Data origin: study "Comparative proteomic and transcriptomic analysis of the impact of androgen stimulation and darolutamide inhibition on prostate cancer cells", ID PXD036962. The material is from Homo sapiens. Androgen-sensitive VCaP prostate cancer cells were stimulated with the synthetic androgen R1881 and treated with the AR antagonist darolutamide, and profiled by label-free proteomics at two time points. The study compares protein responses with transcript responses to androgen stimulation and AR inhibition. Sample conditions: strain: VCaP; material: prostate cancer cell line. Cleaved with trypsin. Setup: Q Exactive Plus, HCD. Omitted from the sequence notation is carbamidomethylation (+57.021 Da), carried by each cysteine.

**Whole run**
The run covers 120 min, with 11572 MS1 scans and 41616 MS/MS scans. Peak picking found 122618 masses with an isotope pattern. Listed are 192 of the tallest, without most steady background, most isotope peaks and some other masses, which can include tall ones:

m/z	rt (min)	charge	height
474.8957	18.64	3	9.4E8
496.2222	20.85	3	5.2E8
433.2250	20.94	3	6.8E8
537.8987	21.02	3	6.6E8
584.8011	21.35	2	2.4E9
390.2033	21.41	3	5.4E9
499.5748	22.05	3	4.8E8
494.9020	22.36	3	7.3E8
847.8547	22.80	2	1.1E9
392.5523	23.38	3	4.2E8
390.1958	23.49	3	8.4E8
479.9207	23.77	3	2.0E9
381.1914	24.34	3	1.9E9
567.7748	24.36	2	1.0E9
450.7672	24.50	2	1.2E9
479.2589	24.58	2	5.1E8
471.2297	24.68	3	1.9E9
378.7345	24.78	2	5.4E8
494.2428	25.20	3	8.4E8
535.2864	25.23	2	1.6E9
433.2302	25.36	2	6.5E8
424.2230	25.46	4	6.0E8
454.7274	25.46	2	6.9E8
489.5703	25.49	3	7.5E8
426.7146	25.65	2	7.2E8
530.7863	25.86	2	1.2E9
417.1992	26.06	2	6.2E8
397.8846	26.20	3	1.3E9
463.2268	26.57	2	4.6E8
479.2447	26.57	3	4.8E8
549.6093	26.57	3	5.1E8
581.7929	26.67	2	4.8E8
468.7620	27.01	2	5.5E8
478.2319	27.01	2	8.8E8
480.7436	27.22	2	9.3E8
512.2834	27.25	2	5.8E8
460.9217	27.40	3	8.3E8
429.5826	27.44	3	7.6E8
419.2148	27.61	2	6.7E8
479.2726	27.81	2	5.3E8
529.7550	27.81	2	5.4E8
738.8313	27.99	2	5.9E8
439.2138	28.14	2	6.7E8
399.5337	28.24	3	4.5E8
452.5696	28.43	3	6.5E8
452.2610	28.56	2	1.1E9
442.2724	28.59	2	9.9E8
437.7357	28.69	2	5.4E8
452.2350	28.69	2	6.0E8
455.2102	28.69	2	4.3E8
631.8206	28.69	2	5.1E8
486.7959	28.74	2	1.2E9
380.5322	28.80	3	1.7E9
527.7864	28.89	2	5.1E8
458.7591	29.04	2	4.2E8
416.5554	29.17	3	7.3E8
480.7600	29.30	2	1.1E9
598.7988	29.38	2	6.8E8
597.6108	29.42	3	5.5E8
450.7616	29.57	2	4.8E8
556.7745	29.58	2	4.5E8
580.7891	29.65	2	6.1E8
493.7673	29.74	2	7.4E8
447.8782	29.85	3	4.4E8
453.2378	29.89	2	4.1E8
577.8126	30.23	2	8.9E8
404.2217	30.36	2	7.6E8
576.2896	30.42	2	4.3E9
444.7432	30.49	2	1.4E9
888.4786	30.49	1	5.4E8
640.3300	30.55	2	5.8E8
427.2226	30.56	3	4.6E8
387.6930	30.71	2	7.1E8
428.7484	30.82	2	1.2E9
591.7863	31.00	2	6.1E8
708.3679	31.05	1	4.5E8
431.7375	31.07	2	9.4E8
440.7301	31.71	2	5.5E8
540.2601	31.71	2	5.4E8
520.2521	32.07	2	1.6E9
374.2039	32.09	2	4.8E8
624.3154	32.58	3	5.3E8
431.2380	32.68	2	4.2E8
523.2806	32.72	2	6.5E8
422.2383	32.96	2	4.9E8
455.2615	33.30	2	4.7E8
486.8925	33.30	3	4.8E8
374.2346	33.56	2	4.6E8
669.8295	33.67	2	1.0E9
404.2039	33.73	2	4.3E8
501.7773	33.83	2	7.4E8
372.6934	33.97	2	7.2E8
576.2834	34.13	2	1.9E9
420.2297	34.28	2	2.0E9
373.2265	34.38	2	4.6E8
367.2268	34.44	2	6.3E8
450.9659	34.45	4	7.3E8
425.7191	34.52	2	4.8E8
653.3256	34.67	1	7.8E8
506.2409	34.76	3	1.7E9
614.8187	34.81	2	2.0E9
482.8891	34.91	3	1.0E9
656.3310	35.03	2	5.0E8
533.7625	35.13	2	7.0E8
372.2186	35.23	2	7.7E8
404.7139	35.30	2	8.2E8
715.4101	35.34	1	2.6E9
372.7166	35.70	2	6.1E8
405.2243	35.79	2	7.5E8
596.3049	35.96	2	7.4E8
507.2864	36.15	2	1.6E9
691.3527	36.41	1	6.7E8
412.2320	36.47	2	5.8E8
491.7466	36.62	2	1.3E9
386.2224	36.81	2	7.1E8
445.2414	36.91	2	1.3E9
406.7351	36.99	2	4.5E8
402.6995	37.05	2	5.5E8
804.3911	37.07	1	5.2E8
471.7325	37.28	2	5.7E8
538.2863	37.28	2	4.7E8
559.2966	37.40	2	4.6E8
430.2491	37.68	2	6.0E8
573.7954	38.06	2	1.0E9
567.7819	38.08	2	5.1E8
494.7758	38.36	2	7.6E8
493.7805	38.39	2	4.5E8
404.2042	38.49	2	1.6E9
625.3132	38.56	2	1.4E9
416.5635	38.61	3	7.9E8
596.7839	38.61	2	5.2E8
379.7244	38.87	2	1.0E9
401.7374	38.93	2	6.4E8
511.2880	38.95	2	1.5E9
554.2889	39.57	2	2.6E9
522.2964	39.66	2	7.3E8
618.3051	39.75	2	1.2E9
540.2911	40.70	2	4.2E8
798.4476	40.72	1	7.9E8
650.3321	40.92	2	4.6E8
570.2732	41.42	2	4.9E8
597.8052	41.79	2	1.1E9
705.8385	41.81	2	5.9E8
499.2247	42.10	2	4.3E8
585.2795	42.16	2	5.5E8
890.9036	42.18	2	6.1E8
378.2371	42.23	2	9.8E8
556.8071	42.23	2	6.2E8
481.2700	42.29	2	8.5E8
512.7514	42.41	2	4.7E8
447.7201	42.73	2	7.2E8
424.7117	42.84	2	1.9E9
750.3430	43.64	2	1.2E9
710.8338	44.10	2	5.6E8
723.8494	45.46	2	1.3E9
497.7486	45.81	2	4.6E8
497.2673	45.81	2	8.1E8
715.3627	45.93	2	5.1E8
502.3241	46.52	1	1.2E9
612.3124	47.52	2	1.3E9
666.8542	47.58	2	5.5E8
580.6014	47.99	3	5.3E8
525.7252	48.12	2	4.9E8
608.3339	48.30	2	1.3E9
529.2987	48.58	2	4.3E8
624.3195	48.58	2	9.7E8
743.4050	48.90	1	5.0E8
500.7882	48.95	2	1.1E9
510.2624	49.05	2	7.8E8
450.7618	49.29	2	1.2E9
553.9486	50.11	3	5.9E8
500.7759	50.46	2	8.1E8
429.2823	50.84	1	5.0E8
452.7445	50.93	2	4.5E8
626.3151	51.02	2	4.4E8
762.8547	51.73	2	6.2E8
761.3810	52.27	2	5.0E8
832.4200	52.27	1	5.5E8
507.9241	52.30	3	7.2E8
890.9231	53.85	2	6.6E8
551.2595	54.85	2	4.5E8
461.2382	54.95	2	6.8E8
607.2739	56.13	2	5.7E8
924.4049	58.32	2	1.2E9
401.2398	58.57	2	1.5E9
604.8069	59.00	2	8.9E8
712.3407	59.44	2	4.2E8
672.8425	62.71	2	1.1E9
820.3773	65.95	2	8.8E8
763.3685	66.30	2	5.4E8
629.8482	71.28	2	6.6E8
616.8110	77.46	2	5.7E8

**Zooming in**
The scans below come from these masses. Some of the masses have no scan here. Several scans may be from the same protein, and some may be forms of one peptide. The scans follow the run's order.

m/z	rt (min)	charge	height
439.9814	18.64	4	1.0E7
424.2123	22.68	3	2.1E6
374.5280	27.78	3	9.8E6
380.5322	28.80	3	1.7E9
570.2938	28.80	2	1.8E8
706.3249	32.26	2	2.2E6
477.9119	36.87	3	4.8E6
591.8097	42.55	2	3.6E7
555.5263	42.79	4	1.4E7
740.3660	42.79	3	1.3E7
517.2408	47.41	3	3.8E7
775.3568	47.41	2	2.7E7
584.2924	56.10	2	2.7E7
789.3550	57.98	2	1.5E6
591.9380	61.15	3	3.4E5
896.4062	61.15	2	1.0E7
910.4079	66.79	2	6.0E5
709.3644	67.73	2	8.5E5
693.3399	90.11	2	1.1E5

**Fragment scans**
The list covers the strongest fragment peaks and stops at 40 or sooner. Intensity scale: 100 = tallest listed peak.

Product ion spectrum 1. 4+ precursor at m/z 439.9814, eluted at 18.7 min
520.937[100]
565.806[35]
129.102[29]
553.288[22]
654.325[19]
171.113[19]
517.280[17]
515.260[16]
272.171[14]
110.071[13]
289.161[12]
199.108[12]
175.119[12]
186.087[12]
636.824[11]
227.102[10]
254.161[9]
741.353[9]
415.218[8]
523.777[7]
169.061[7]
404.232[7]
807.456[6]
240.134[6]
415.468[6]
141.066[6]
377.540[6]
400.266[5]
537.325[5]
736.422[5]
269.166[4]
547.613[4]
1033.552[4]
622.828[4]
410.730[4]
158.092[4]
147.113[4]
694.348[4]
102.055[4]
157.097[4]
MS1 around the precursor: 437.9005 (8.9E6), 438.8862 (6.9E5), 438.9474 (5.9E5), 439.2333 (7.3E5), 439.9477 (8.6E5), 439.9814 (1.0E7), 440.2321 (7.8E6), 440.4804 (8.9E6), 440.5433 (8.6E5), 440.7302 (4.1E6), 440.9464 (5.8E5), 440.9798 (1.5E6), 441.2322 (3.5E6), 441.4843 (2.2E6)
What each peak is: 175.119 is y(1) +R; 272.171 is y(2) +P; 400.266 is y(3) +K; 537.325 is y(4) +H; 269.166 is y(4)^2; 736.422 is y(7) +GAA; 807.456 is y(8) +A; 404.232 is y(8)^2; 1033.552 is y(10) +PE; 517.280 is y(10)^2; 565.806 is y(11)^2 +P; 377.540 is y(11)^3; 186.087 is b(2) +AN; 254.161 is y(2)-H2O; 169.061 is b(2)-NH3; 158.092 is a(2); 102.055 is imm E; 110.071 is imm H
Candidate: ANSPEKPPEAGAAHKPR
Est. probability: 99%
Protein: Leucine-rich repeat and WD repeat-containing protein 1 (LRWD1, Q9UFC0)

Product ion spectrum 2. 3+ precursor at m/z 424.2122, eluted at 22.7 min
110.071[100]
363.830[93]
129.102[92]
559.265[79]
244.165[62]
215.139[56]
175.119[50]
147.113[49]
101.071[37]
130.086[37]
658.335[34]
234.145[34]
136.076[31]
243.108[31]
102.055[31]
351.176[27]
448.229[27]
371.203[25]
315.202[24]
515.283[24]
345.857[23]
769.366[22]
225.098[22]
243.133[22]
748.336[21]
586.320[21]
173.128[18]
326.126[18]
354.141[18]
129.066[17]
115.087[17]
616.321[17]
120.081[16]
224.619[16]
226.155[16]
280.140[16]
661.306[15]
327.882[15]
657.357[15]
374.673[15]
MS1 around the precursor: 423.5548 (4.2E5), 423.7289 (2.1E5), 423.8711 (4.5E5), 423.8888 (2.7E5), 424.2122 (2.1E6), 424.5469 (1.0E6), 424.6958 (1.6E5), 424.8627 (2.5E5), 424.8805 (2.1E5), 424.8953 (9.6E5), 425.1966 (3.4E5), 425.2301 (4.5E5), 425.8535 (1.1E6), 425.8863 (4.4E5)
What each peak is: 147.113 is y(1) +K; 234.145 is y(2) +S; 371.203 is y(3) +H; 559.265 is y(5) +GM; 280.140 is y(5)^2; 658.335 is y(6) +V; 243.133 is b(2) +LE; 129.102 is y(1)-H2O; 130.086 is y(1)-NH3; 769.366 is y(7)-NH3; 215.139 is a(2); 243.108 is int(GGQ); 326.126 is int(GMH); 101.071 is imm Q; 102.055 is imm E; 110.071 is imm H
Candidate: LEGGQQVGMHSK
Est. probability: 99%
Protein: Serine/threonine-protein kinase Nek9 (NEK9, Q8TD19)
Apparently also in the isolation window: AAHAPPAAAAEAPK (3+, m/z 424.90): 244.165 is y(2); 315.202 is y(3); 351.176 is b(4); 448.229 is b(5); 515.283 is y(5); 586.320 is y(6); 616.321 is b(7); 657.357 is y(7)

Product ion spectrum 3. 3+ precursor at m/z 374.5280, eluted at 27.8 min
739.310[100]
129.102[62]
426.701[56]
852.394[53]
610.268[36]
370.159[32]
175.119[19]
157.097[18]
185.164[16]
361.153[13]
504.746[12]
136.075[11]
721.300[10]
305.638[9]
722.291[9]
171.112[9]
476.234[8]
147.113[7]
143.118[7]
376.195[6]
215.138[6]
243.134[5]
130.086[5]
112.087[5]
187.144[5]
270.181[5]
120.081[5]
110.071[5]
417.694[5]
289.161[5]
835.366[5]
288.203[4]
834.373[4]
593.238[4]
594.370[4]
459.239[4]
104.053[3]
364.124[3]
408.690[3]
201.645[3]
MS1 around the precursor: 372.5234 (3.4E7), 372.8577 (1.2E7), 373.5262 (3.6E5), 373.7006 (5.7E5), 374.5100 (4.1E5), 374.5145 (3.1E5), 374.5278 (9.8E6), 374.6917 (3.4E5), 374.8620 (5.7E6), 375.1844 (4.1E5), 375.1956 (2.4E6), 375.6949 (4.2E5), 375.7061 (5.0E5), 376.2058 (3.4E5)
What each peak is: 175.119 is y(1) +R; 289.161 is y(2) +N; 376.195 is y(3) +S; 610.268 is y(5) +D(-h2o)H; 305.638 is y(5)^2; 739.310 is y(6) +E; 370.159 is y(6)^2; 852.394 is y(7) +I; 426.701 is y(7)^2; 476.234 is y(8)^2 +V; 504.746 is y(9)^2 +G; 171.112 is b(2) +LG; 270.181 is b(3) +V; 593.238 is y(5)-NH3; 721.300 is y(6)-H2O; 722.291 is y(6)-NH3; 361.153 is y(6)-H2O^2; 835.366 is y(7)-NH3; 417.694 is y(7)-H2O^2; 143.118 is a(2); 129.102 is int(GV-CO); 157.097 is int(GV); 215.138 is int(IE-CO); 243.134 is int(IE); 364.124 is int(ED(-h2o)H); 110.071 is imm H; 112.087 is imm R-NH3
Candidate: LGVIED(-h2o)HSNR
Est. probability: 85%
Protein: Endoplasmin (HSP90B1, P14625) (or a close relative)

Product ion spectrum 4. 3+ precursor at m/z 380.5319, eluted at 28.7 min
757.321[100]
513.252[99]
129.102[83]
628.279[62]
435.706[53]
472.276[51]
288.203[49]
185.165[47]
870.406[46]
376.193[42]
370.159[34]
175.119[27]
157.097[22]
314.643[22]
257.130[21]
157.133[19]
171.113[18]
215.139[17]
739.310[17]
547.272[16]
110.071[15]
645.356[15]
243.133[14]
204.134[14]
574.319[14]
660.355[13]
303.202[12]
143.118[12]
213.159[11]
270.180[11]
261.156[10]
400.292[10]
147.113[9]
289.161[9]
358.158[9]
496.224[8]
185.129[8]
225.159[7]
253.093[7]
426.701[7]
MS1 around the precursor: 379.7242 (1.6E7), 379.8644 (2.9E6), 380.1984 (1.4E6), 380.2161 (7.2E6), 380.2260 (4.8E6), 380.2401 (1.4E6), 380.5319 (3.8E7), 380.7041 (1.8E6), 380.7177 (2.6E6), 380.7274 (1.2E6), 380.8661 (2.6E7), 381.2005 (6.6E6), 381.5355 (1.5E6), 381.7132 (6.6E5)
Against scan 3, the neutral mass is about 18.01 Da heavier. Recurring here: scan 3's b(2), b(3), y(1), y(2) and y(3). Shifted by that mass, divided by the ion's charge: that scan's y(5) to 628.279, y(5)^2 to 314.643, y(6) to 757.321, y(7) to 870.406, y(7)^2 to 435.706.
What each peak is: 175.119 is y(1) +R; 289.161 is y(2) +N; 376.193 is y(3) +S; 513.252 is y(4) +H; 257.130 is y(4)^2; 628.279 is y(5) +D; 314.643 is y(5)^2; 757.321 is y(6) +E; 870.406 is y(7) +I; 435.706 is y(7)^2; 171.113 is b(2) +LG; 270.180 is b(3) +V; 496.224 is y(4)-NH3; 739.310 is y(6)-H2O; 370.159 is y(6)-H2O^2; 426.701 is y(7)-H2O^2; 143.118 is a(2); 129.102 is int(GV-CO); 157.097 is int(GV); 185.165 is int(VI-CO); 213.159 is int(VI); 215.139 is int(IE-CO); 243.133 is int(IE); 253.093 is int(DH); 358.158 is int(IED); 110.071 is imm H
Candidate: LGVIEDHSNR
Est. probability: 99%
Protein: Endoplasmin (HSP90B1, P14625) (or a close relative)

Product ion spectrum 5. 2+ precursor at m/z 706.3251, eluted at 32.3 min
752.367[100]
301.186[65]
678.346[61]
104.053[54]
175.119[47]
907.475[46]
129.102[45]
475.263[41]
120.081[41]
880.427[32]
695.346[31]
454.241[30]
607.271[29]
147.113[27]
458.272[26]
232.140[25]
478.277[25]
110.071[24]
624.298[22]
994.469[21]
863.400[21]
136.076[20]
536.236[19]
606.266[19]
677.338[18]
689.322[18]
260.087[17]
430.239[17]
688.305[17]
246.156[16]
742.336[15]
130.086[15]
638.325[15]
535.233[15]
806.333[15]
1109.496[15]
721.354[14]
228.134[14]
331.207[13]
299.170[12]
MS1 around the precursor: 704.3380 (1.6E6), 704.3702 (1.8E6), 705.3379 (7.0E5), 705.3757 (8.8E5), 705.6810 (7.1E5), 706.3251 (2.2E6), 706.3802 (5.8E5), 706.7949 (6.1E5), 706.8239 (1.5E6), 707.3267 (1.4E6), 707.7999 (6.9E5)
What each peak is: 147.113 is y(1) +K; 606.266 is b(5); 129.102 is y(1)-H2O; 130.086 is y(1)-NH3; 689.322 is y(7)-H2O; 104.053 is imm M; 136.076 is imm Y
Candidate: (ac)-MATPYVTDETGGK
Est. probability: 35%
Protein: Isoform 2 of Partner of Y14 and mago (PYM1, Q9BRP8-2), if the peptide is right
Apparently also in the isolation window: DGMDNQGGYGSVGR (2+, m/z 706.80): 175.119 is y(1); 232.140 is y(2); 331.207 is y(3); 475.263 is y(5); 638.325 is y(6); 695.346 is y(7); 752.367 is y(8); 880.427 is y(9); 994.469 is y(10); 1109.496 is y(11)

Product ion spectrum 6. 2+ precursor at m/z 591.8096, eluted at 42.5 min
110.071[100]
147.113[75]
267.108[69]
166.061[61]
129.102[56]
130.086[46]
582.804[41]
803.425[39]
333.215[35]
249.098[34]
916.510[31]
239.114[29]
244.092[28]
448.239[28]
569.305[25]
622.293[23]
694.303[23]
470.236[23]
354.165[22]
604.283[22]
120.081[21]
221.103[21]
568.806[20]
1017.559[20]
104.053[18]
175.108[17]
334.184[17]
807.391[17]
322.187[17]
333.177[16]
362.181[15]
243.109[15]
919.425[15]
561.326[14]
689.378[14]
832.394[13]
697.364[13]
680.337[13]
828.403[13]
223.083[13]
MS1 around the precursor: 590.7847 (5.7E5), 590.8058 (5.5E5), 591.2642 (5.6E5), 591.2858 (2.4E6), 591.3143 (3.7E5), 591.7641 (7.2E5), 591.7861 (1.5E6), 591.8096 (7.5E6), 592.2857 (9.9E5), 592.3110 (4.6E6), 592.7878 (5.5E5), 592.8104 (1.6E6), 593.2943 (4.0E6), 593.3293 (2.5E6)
What each peak is: 147.113 is y(1) +K; 333.215 is y(3) +SV; 448.239 is y(4) +D; 561.326 is y(5) +I; 689.378 is y(6) +Q; 803.425 is y(7) +N; 916.510 is y(8) +L; 1017.559 is y(9) +T; 166.061 is b(1) +(fo)-H; 267.108 is b(2) +T; 622.293 is b(5) +LNQ; 129.102 is y(1)-H2O; 130.086 is y(1)-NH3; 249.098 is b(2)-H2O; 362.181 is b(3)-H2O; 604.283 is b(5)-H2O; 832.394 is b(7)-H2O; 919.425 is b(8)-H2O; 239.114 is a(2); 582.804 is prec-H2O^2; 243.109 is int(NQ); 110.071 is imm H
Candidate: (fo)-HTLNQIDSVK
Est. probability: 90%
Protein: Alpha-2-HS-glycoprotein (AHSG, P12763, Bos taurus), a common contaminant

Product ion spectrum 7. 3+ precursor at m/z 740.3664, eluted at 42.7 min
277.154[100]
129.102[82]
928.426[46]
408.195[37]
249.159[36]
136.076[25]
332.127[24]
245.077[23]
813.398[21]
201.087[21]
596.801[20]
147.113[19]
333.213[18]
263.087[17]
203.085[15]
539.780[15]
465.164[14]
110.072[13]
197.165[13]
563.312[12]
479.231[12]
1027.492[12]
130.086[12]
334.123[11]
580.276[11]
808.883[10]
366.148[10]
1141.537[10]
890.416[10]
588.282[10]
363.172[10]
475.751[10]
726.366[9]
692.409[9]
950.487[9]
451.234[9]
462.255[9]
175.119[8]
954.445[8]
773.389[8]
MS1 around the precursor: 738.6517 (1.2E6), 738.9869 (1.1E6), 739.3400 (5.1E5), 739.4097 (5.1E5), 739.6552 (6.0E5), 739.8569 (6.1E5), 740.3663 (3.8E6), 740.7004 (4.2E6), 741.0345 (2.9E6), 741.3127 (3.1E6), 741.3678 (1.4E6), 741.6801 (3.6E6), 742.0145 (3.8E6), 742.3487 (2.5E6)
What each peak is: 147.113 is y(1) +K; 333.213 is y(3) +SV; 462.255 is y(4) +E; 726.366 is y(6) +YT; 813.398 is y(7) +S; 928.426 is y(8) +D; 1027.492 is y(9) +V; 1141.537 is y(10) +N; 692.409 is b(6); 950.487 is b(8) +EE; 475.751 is b(8)^2; 539.780 is b(9)^2 +Q; 596.801 is b(10)^2 +N; 129.102 is y(1)-H2O; 130.086 is y(1)-NH3; 588.282 is b(10)-NH3^2; 110.072 is imm H; 136.076 is imm Y
Candidate: KLLEAHEEQNVDSYTESVK
Est. probability: 99%
Protein: Alpha-soluble NSF attachment protein (NAPA, P54920)

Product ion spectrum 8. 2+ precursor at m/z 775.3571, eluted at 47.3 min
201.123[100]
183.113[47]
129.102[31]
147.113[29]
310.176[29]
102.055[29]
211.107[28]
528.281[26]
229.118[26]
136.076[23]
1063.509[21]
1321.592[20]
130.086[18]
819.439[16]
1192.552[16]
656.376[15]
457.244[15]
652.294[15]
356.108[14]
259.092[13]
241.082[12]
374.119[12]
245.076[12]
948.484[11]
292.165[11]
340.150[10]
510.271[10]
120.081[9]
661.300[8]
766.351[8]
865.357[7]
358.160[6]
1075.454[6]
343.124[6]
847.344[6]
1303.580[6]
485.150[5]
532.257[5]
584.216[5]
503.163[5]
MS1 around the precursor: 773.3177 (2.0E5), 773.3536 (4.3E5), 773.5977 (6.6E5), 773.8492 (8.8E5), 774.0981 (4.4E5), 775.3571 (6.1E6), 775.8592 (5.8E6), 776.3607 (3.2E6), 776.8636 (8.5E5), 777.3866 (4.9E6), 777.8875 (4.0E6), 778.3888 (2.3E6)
What each peak is: 147.113 is y(1) +K; 310.176 is y(2) +Y; 457.244 is y(3) +F; 528.281 is y(4) +A; 656.376 is y(5) +K; 819.439 is y(6) +Y; 948.484 is y(7) +E; 1063.509 is y(8) +D; 532.257 is y(8)^2; 1192.552 is y(9) +E; 1321.592 is y(10) +E; 661.300 is y(10)^2; 229.118 is b(2) +EV; 358.160 is b(3) +E; 129.102 is y(1)-H2O; 130.086 is y(1)-NH3; 292.165 is y(2)-H2O; 510.271 is y(4)-H2O; 1303.580 is y(10)-H2O; 652.294 is y(10)-H2O^2; 211.107 is b(2)-H2O; 340.150 is b(3)-H2O; 584.216 is b(5)-H2O; 1075.454 is b(9)-H2O; 102.055 is a(1); 201.123 is a(2); 766.351 is prec-H2O^2; 241.082 is int(EE-H2O); 245.076 is int(ED); 259.092 is int(EE); 356.108 is int(EED-H2O); 374.119 is int(EED); 503.163 is int(EEDE); 120.081 is imm F; 136.076 is imm Y
Candidate: EVEEDEYKAFYK
Est. probability: 99%
Protein: Endoplasmin (HSP90B1, P14625)

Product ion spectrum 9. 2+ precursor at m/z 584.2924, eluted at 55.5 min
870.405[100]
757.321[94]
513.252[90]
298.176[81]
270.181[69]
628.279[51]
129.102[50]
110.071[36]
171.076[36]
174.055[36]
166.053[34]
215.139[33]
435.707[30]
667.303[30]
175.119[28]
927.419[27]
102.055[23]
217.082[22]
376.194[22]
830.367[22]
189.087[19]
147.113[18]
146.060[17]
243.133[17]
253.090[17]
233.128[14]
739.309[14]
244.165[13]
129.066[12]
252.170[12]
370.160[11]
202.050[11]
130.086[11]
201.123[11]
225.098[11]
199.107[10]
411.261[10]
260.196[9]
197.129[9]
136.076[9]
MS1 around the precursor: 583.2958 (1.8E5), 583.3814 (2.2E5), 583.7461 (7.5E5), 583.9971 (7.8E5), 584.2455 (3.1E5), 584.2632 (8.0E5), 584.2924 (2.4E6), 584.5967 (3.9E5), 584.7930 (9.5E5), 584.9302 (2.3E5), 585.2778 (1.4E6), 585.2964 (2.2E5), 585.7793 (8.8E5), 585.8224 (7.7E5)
Against scan 4, the neutral mass is about 28.00 Da heavier. Recurring here: that scan's y(1), y(3), y(4), y(5), y(6), y(7) and y(7)^2. Shifted by that mass: that scan's b(2) to 199.107, b(3) to 298.176.
What each peak is: 175.119 is y(1) +R; 376.194 is y(3) +SN; 513.252 is y(4) +H; 628.279 is y(5) +D; 757.321 is y(6) +E; 870.405 is y(7) +I; 435.707 is y(7)^2; 199.107 is b(2) +(fo)-LG; 298.176 is b(3) +V; 411.261 is b(4) +I; 739.309 is y(6)-H2O; 370.160 is y(6)-H2O^2; 270.181 is a(3); 215.139 is int(IE-CO); 225.098 is int(HS); 243.133 is int(IE); 253.090 is int(DH); 102.055 is imm E; 110.071 is imm H
Candidate: (fo)-LGVIEDHSNR
Est. probability: 90%
Protein: Endoplasmin (HSP90B1, P14625) (or a close relative)

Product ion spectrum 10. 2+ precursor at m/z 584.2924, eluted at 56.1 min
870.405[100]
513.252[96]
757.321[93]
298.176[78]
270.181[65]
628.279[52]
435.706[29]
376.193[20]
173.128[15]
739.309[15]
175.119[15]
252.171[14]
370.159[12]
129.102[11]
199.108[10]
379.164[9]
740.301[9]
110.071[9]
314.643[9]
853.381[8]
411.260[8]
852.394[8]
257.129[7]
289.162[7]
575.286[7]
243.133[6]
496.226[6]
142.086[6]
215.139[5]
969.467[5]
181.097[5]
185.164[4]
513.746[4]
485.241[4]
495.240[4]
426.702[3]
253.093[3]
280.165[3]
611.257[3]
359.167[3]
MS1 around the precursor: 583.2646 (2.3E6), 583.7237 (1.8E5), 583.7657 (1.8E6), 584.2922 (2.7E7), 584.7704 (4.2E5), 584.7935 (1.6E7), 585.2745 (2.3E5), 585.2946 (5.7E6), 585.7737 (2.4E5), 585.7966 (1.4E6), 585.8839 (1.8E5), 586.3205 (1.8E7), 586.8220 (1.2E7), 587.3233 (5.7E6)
Same precursor as scan 9. The peaks in common include that scan's b(4), y(1), y(3), y(4), y(5), y(6), y(7) and y(7)^2.
What each peak is: 175.119 is y(1) +R; 289.162 is y(2) +N; 376.193 is y(3) +S; 513.252 is y(4) +H; 628.279 is y(5) +D; 314.643 is y(5)^2; 757.321 is y(6) +E; 379.164 is y(6)^2; 870.405 is y(7) +I; 435.706 is y(7)^2; 969.467 is y(8) +V; 485.241 is y(8)^2; 513.746 is y(9)^2 +G; 142.086 is b(1) +(fo)-L; 199.108 is b(2) +G; 298.176 is b(3) +V; 411.260 is b(4) +I; 359.167 is y(3)-NH3; 495.240 is y(4)-H2O; 496.226 is y(4)-NH3; 611.257 is y(5)-NH3; 739.309 is y(6)-H2O; 740.301 is y(6)-NH3; 370.159 is y(6)-H2O^2; 852.394 is y(7)-H2O; 853.381 is y(7)-NH3; 426.702 is y(7)-H2O^2; 181.097 is b(2)-H2O; 280.165 is b(3)-H2O; 270.181 is a(3); 575.286 is prec-H2O^2; 215.139 is int(IE-CO); 243.133 is int(IE); 253.093 is int(DH); 110.071 is imm H
Candidate: (fo)-LGVIEDHSNR
Est. probability: 90%
Protein: Endoplasmin (HSP90B1, P14625) (or a close relative)

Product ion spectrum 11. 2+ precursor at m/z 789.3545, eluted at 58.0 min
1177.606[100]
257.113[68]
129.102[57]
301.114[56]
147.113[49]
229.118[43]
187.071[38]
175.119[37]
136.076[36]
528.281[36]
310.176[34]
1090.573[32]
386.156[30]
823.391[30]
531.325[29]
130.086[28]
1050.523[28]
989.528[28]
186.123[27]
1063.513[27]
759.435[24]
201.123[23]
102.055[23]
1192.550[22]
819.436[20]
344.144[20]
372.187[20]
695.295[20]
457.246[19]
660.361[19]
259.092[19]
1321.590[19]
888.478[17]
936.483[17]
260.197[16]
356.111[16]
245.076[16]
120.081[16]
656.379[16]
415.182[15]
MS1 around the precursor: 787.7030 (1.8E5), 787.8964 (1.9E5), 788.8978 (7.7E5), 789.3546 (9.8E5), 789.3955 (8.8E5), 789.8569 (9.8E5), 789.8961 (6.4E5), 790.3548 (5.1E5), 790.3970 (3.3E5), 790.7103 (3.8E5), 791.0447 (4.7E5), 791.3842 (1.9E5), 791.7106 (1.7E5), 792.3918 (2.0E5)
Against scan 8, this peptide measures about 27.99 Da heavier. Shared peaks include that scan's y(2), y(3), y(4), y(5), y(6), y(8), y(9) and y(10). Moved by the same mass: scan 8's b(2) to 257.113, b(3) to 386.156.
What each peak is: 147.113 is y(1) +K; 310.176 is y(2) +Y; 457.246 is y(3) +F; 528.281 is y(4) +A; 656.379 is y(5) +K; 819.436 is y(6) +Y; 1063.513 is y(8) +DE; 1192.550 is y(9) +E; 1321.590 is y(10) +E; 257.113 is b(2) +(fo)-EV; 386.156 is b(3) +E; 129.102 is y(1)-H2O; 130.086 is y(1)-NH3; 229.118 is a(2); 102.055 is imm E; 120.081 is imm F; 136.076 is imm Y
Candidate: (fo)-EVEEDEYKAFYK
Est. probability: 85%
Protein: Endoplasmin (HSP90B1, P14625)

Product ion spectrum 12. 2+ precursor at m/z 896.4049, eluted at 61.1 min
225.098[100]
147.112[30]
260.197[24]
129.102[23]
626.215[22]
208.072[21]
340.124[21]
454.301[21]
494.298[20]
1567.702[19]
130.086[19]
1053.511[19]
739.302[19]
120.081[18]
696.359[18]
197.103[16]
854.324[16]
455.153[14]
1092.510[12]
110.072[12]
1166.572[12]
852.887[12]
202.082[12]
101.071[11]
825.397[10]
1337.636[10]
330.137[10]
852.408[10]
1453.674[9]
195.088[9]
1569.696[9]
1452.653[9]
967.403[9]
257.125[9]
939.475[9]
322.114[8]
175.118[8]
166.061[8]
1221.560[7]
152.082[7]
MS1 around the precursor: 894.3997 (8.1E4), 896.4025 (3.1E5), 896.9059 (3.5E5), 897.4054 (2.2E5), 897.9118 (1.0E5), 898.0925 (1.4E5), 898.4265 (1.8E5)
What each peak is: 147.112 is y(1) +K; 260.197 is y(2) +L; 494.298 is y(4) +SF; 696.359 is y(6) +SD; 825.397 is y(7) +E; 1053.511 is y(9) +DL; 1166.572 is y(10) +I; 1337.636 is y(12) +GN; 1567.702 is y(14) +DD; 852.887 is y(15)^2 +H; 225.098 is b(2) +SH; 340.124 is b(3) +D; 455.153 is b(4) +D; 626.215 is b(6) +GN; 739.302 is b(7) +I; 854.324 is b(8) +D; 967.403 is b(9) +L; 129.102 is y(1)-H2O; 130.086 is y(1)-NH3; 322.114 is b(3)-H2O; 197.103 is a(2); 110.072 is imm H; 120.081 is imm F
Candidate: SHDDGNIDLESDSFLK
Est. probability: 99%
Protein: Protein SON (SON, P18583)

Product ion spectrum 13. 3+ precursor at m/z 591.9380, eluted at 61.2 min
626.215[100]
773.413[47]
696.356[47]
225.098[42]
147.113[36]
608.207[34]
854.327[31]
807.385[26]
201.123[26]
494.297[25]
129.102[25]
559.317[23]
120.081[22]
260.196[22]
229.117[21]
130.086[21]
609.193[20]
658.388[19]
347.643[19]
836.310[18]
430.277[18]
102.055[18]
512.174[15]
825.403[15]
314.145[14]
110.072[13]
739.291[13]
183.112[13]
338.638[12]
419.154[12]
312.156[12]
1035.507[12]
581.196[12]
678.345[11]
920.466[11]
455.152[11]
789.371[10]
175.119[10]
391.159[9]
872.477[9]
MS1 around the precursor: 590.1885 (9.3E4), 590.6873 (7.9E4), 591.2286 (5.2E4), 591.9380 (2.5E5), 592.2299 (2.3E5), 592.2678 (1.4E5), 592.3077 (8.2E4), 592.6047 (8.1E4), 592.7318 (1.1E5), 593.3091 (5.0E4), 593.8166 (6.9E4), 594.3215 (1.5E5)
Relative to scan 12, this peptide measures about 18.00 Da lighter. The peaks in common include that scan's b(2), b(4), b(6), b(8), y(1), y(2), y(4) and y(6). Shifted by that mass: scan 12's y(7) to 807.385, y(9) to 1035.507.
What each peak is: 147.113 is y(1) +K; 260.196 is y(2) +L; 494.297 is y(4) +SF; 696.356 is y(6) +SD; 807.385 is y(7) +E(-h2o); 920.466 is y(8) +L; 1035.507 is y(9) +D; 225.098 is b(2) +SH; 455.152 is b(4) +DD; 512.174 is b(5) +G; 626.215 is b(6) +N; 854.327 is b(8) +ID; 129.102 is y(1)-H2O; 130.086 is y(1)-NH3; 678.345 is y(6)-H2O; 789.371 is y(7)-H2O; 608.207 is b(6)-H2O; 609.193 is b(6)-NH3; 836.310 is b(8)-H2O; 419.154 is b(8)-NH3^2; 201.123 is int(ID-CO); 229.117 is int(ID); 312.156 is int(LE(-h2o)S); 110.072 is imm H; 120.081 is imm F
Candidate: SHDDGNIDLE(-h2o)SDSFLK
Est. probability: 70%
Could also be: SHDDGNIDLESD(-h2o)SFLK - 10%
Localization is not certain.
Protein: Protein SON (SON, P18583), if the peptide is right

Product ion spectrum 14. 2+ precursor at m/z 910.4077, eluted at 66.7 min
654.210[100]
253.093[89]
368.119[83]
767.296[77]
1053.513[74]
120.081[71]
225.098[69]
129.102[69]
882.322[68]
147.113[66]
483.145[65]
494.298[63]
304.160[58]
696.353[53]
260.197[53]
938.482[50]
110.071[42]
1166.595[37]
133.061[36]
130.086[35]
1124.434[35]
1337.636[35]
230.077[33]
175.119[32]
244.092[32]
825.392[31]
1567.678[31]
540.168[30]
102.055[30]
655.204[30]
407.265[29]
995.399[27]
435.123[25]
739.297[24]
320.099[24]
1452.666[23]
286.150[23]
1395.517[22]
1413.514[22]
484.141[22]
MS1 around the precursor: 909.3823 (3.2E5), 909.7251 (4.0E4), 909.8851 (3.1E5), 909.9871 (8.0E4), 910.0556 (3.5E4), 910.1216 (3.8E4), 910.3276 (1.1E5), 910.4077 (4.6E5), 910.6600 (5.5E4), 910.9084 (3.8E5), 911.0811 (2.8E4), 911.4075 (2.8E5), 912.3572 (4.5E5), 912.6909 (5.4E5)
Against scan 12, the neutral mass is about 28.01 Da heavier. Recurring here: scan 12's y(1), y(2), y(4), y(6), y(7), y(9), y(10) and y(12). Moved by the same mass: that scan's b(6) to 654.210, b(7) to 767.296, b(8) to 882.322, b(9) to 995.399.
What each peak is: 147.113 is y(1) +K; 260.197 is y(2) +L; 407.265 is y(3) +F; 494.298 is y(4) +S; 696.353 is y(6) +SD; 825.392 is y(7) +E; 938.482 is y(8) +L; 1053.513 is y(9) +D; 1166.595 is y(10) +I; 1337.636 is y(12) +GN; 1452.666 is y(13) +D; 253.093 is b(2) +(fo)-SH; 368.119 is b(3) +D; 483.145 is b(4) +D; 540.168 is b(5) +G; 654.210 is b(6) +N; 767.296 is b(7) +I; 882.322 is b(8) +D; 995.399 is b(9) +L; 1124.434 is b(10) +E; 129.102 is y(1)-H2O; 130.086 is y(1)-NH3; 1395.517 is b(13)-H2O; 225.098 is a(2); 739.297 is a(7); 102.055 is imm E; 110.071 is imm H; 120.081 is imm F
Candidate: (fo)-SHDDGNIDLESDSFLK
Est. probability: 90%
Protein: Protein SON (SON, P18583)

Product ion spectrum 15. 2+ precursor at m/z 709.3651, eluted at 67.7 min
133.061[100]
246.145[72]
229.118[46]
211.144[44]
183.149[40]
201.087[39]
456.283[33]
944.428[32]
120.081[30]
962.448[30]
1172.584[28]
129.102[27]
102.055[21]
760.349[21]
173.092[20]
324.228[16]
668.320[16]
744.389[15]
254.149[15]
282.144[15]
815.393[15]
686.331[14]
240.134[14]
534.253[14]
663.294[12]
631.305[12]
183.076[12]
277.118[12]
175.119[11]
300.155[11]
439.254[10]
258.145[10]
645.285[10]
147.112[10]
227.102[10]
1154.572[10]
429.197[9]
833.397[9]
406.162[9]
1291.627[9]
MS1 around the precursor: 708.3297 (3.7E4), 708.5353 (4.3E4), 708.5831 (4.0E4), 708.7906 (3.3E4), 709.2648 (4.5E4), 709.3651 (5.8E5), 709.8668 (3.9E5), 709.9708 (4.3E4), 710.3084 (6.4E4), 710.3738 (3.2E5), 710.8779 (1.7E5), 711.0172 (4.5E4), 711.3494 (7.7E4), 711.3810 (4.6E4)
What each peak is: 133.061 is y(1) +N; 246.145 is y(2) +L; 456.283 is y(4) +PL; 201.087 is b(2) +EA; 300.155 is b(3) +V; 429.197 is b(4) +E; 686.331 is b(6) +KE; 833.397 is b(7) +F; 962.448 is b(8) +E; 1172.584 is b(10) +PL; 229.118 is y(2)-NH3; 439.254 is y(4)-NH3; 183.076 is b(2)-H2O; 282.144 is b(3)-H2O; 668.320 is b(6)-H2O; 815.393 is b(7)-H2O; 944.428 is b(8)-H2O; 1154.572 is b(10)-H2O; 102.055 is a(1); 173.092 is a(2); 183.149 is int(PL-CO); 211.144 is int(PL); 227.102 is int(EP); 240.134 is int(EK-H2O); 258.145 is int(EK); 277.118 is int(EF); 324.228 is int(PLL); 406.162 is int(EFE); 534.253 is int(EKEF); 120.081 is imm F
Candidate: EAVEKEFEPLLN
Est. probability: 99%
Protein: Endoplasmin (HSP90B1, P14625)

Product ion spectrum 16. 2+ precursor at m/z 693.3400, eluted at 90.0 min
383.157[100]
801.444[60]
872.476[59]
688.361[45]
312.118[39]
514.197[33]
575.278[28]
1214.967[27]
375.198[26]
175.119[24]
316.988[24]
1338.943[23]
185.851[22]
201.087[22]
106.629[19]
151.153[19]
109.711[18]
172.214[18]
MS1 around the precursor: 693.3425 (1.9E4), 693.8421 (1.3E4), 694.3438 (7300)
What each peak is: 175.119 is y(1) +R; 375.198 is y(3) +AE; 575.278 is y(5) +AE; 688.361 is y(6) +L; 801.444 is y(7) +L; 872.476 is y(8) +A; 201.087 is b(2) +EA; 312.118 is b(3) +E(-h2o); 383.157 is b(4) +A; 514.197 is b(5) +M
Candidate: EAE(-h2o)AMALLAEAER
Est. probability: 75%
Protein: Alpha-soluble NSF attachment protein (NAPA, P54920), if the peptide is right

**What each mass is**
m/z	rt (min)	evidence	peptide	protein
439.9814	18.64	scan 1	ANSPEKPPEAGAAHKPR	LRWD1
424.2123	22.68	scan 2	LEGGQQVGMHSK	NEK9
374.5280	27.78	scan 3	LGVIED(-h2o)HSNR	HSP90B1 (or a close relative)
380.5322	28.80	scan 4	LGVIEDHSNR	HSP90B1 (or a close relative)
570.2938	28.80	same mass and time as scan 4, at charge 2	LGVIEDHSNR	HSP90B1 (or a close relative)
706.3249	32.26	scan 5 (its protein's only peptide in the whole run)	(ac)-MATPYVTDETGGK (only a guess)	PYM1, if the peptide is right (rests on one peptide)
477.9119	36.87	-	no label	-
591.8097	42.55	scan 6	(fo)-HTLNQIDSVK	AHSG of Bos taurus, a contaminant
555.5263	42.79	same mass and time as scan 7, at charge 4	KLLEAHEEQNVDSYTESVK	NAPA
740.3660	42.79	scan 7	KLLEAHEEQNVDSYTESVK	NAPA
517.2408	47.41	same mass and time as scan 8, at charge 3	EVEEDEYKAFYK	HSP90B1
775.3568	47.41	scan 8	EVEEDEYKAFYK	HSP90B1
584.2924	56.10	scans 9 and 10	(fo)-LGVIEDHSNR	HSP90B1 (or a close relative)
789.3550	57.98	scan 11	(fo)-EVEEDEYKAFYK	HSP90B1
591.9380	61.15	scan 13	SHDDGNIDLE(-h2o)SDSFLK (uncertain)	SON, if the peptide is right
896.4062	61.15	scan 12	SHDDGNIDLESDSFLK	SON
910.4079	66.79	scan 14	(fo)-SHDDGNIDLESDSFLK	SON
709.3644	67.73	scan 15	EAVEKEFEPLLN	HSP90B1
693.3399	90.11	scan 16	EAE(-h2o)AMALLAEAER (uncertain)	NAPA, if the peptide is right

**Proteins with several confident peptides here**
- Scans 3, 4, 8, 9, 10, 11 and 15: 3 peptides of Endoplasmin (HSP90B1, P14625). These scans cover residues 349-360, 494-503 and 609-620 of its 803 residues. 1 of the peptides could also come from a close relative.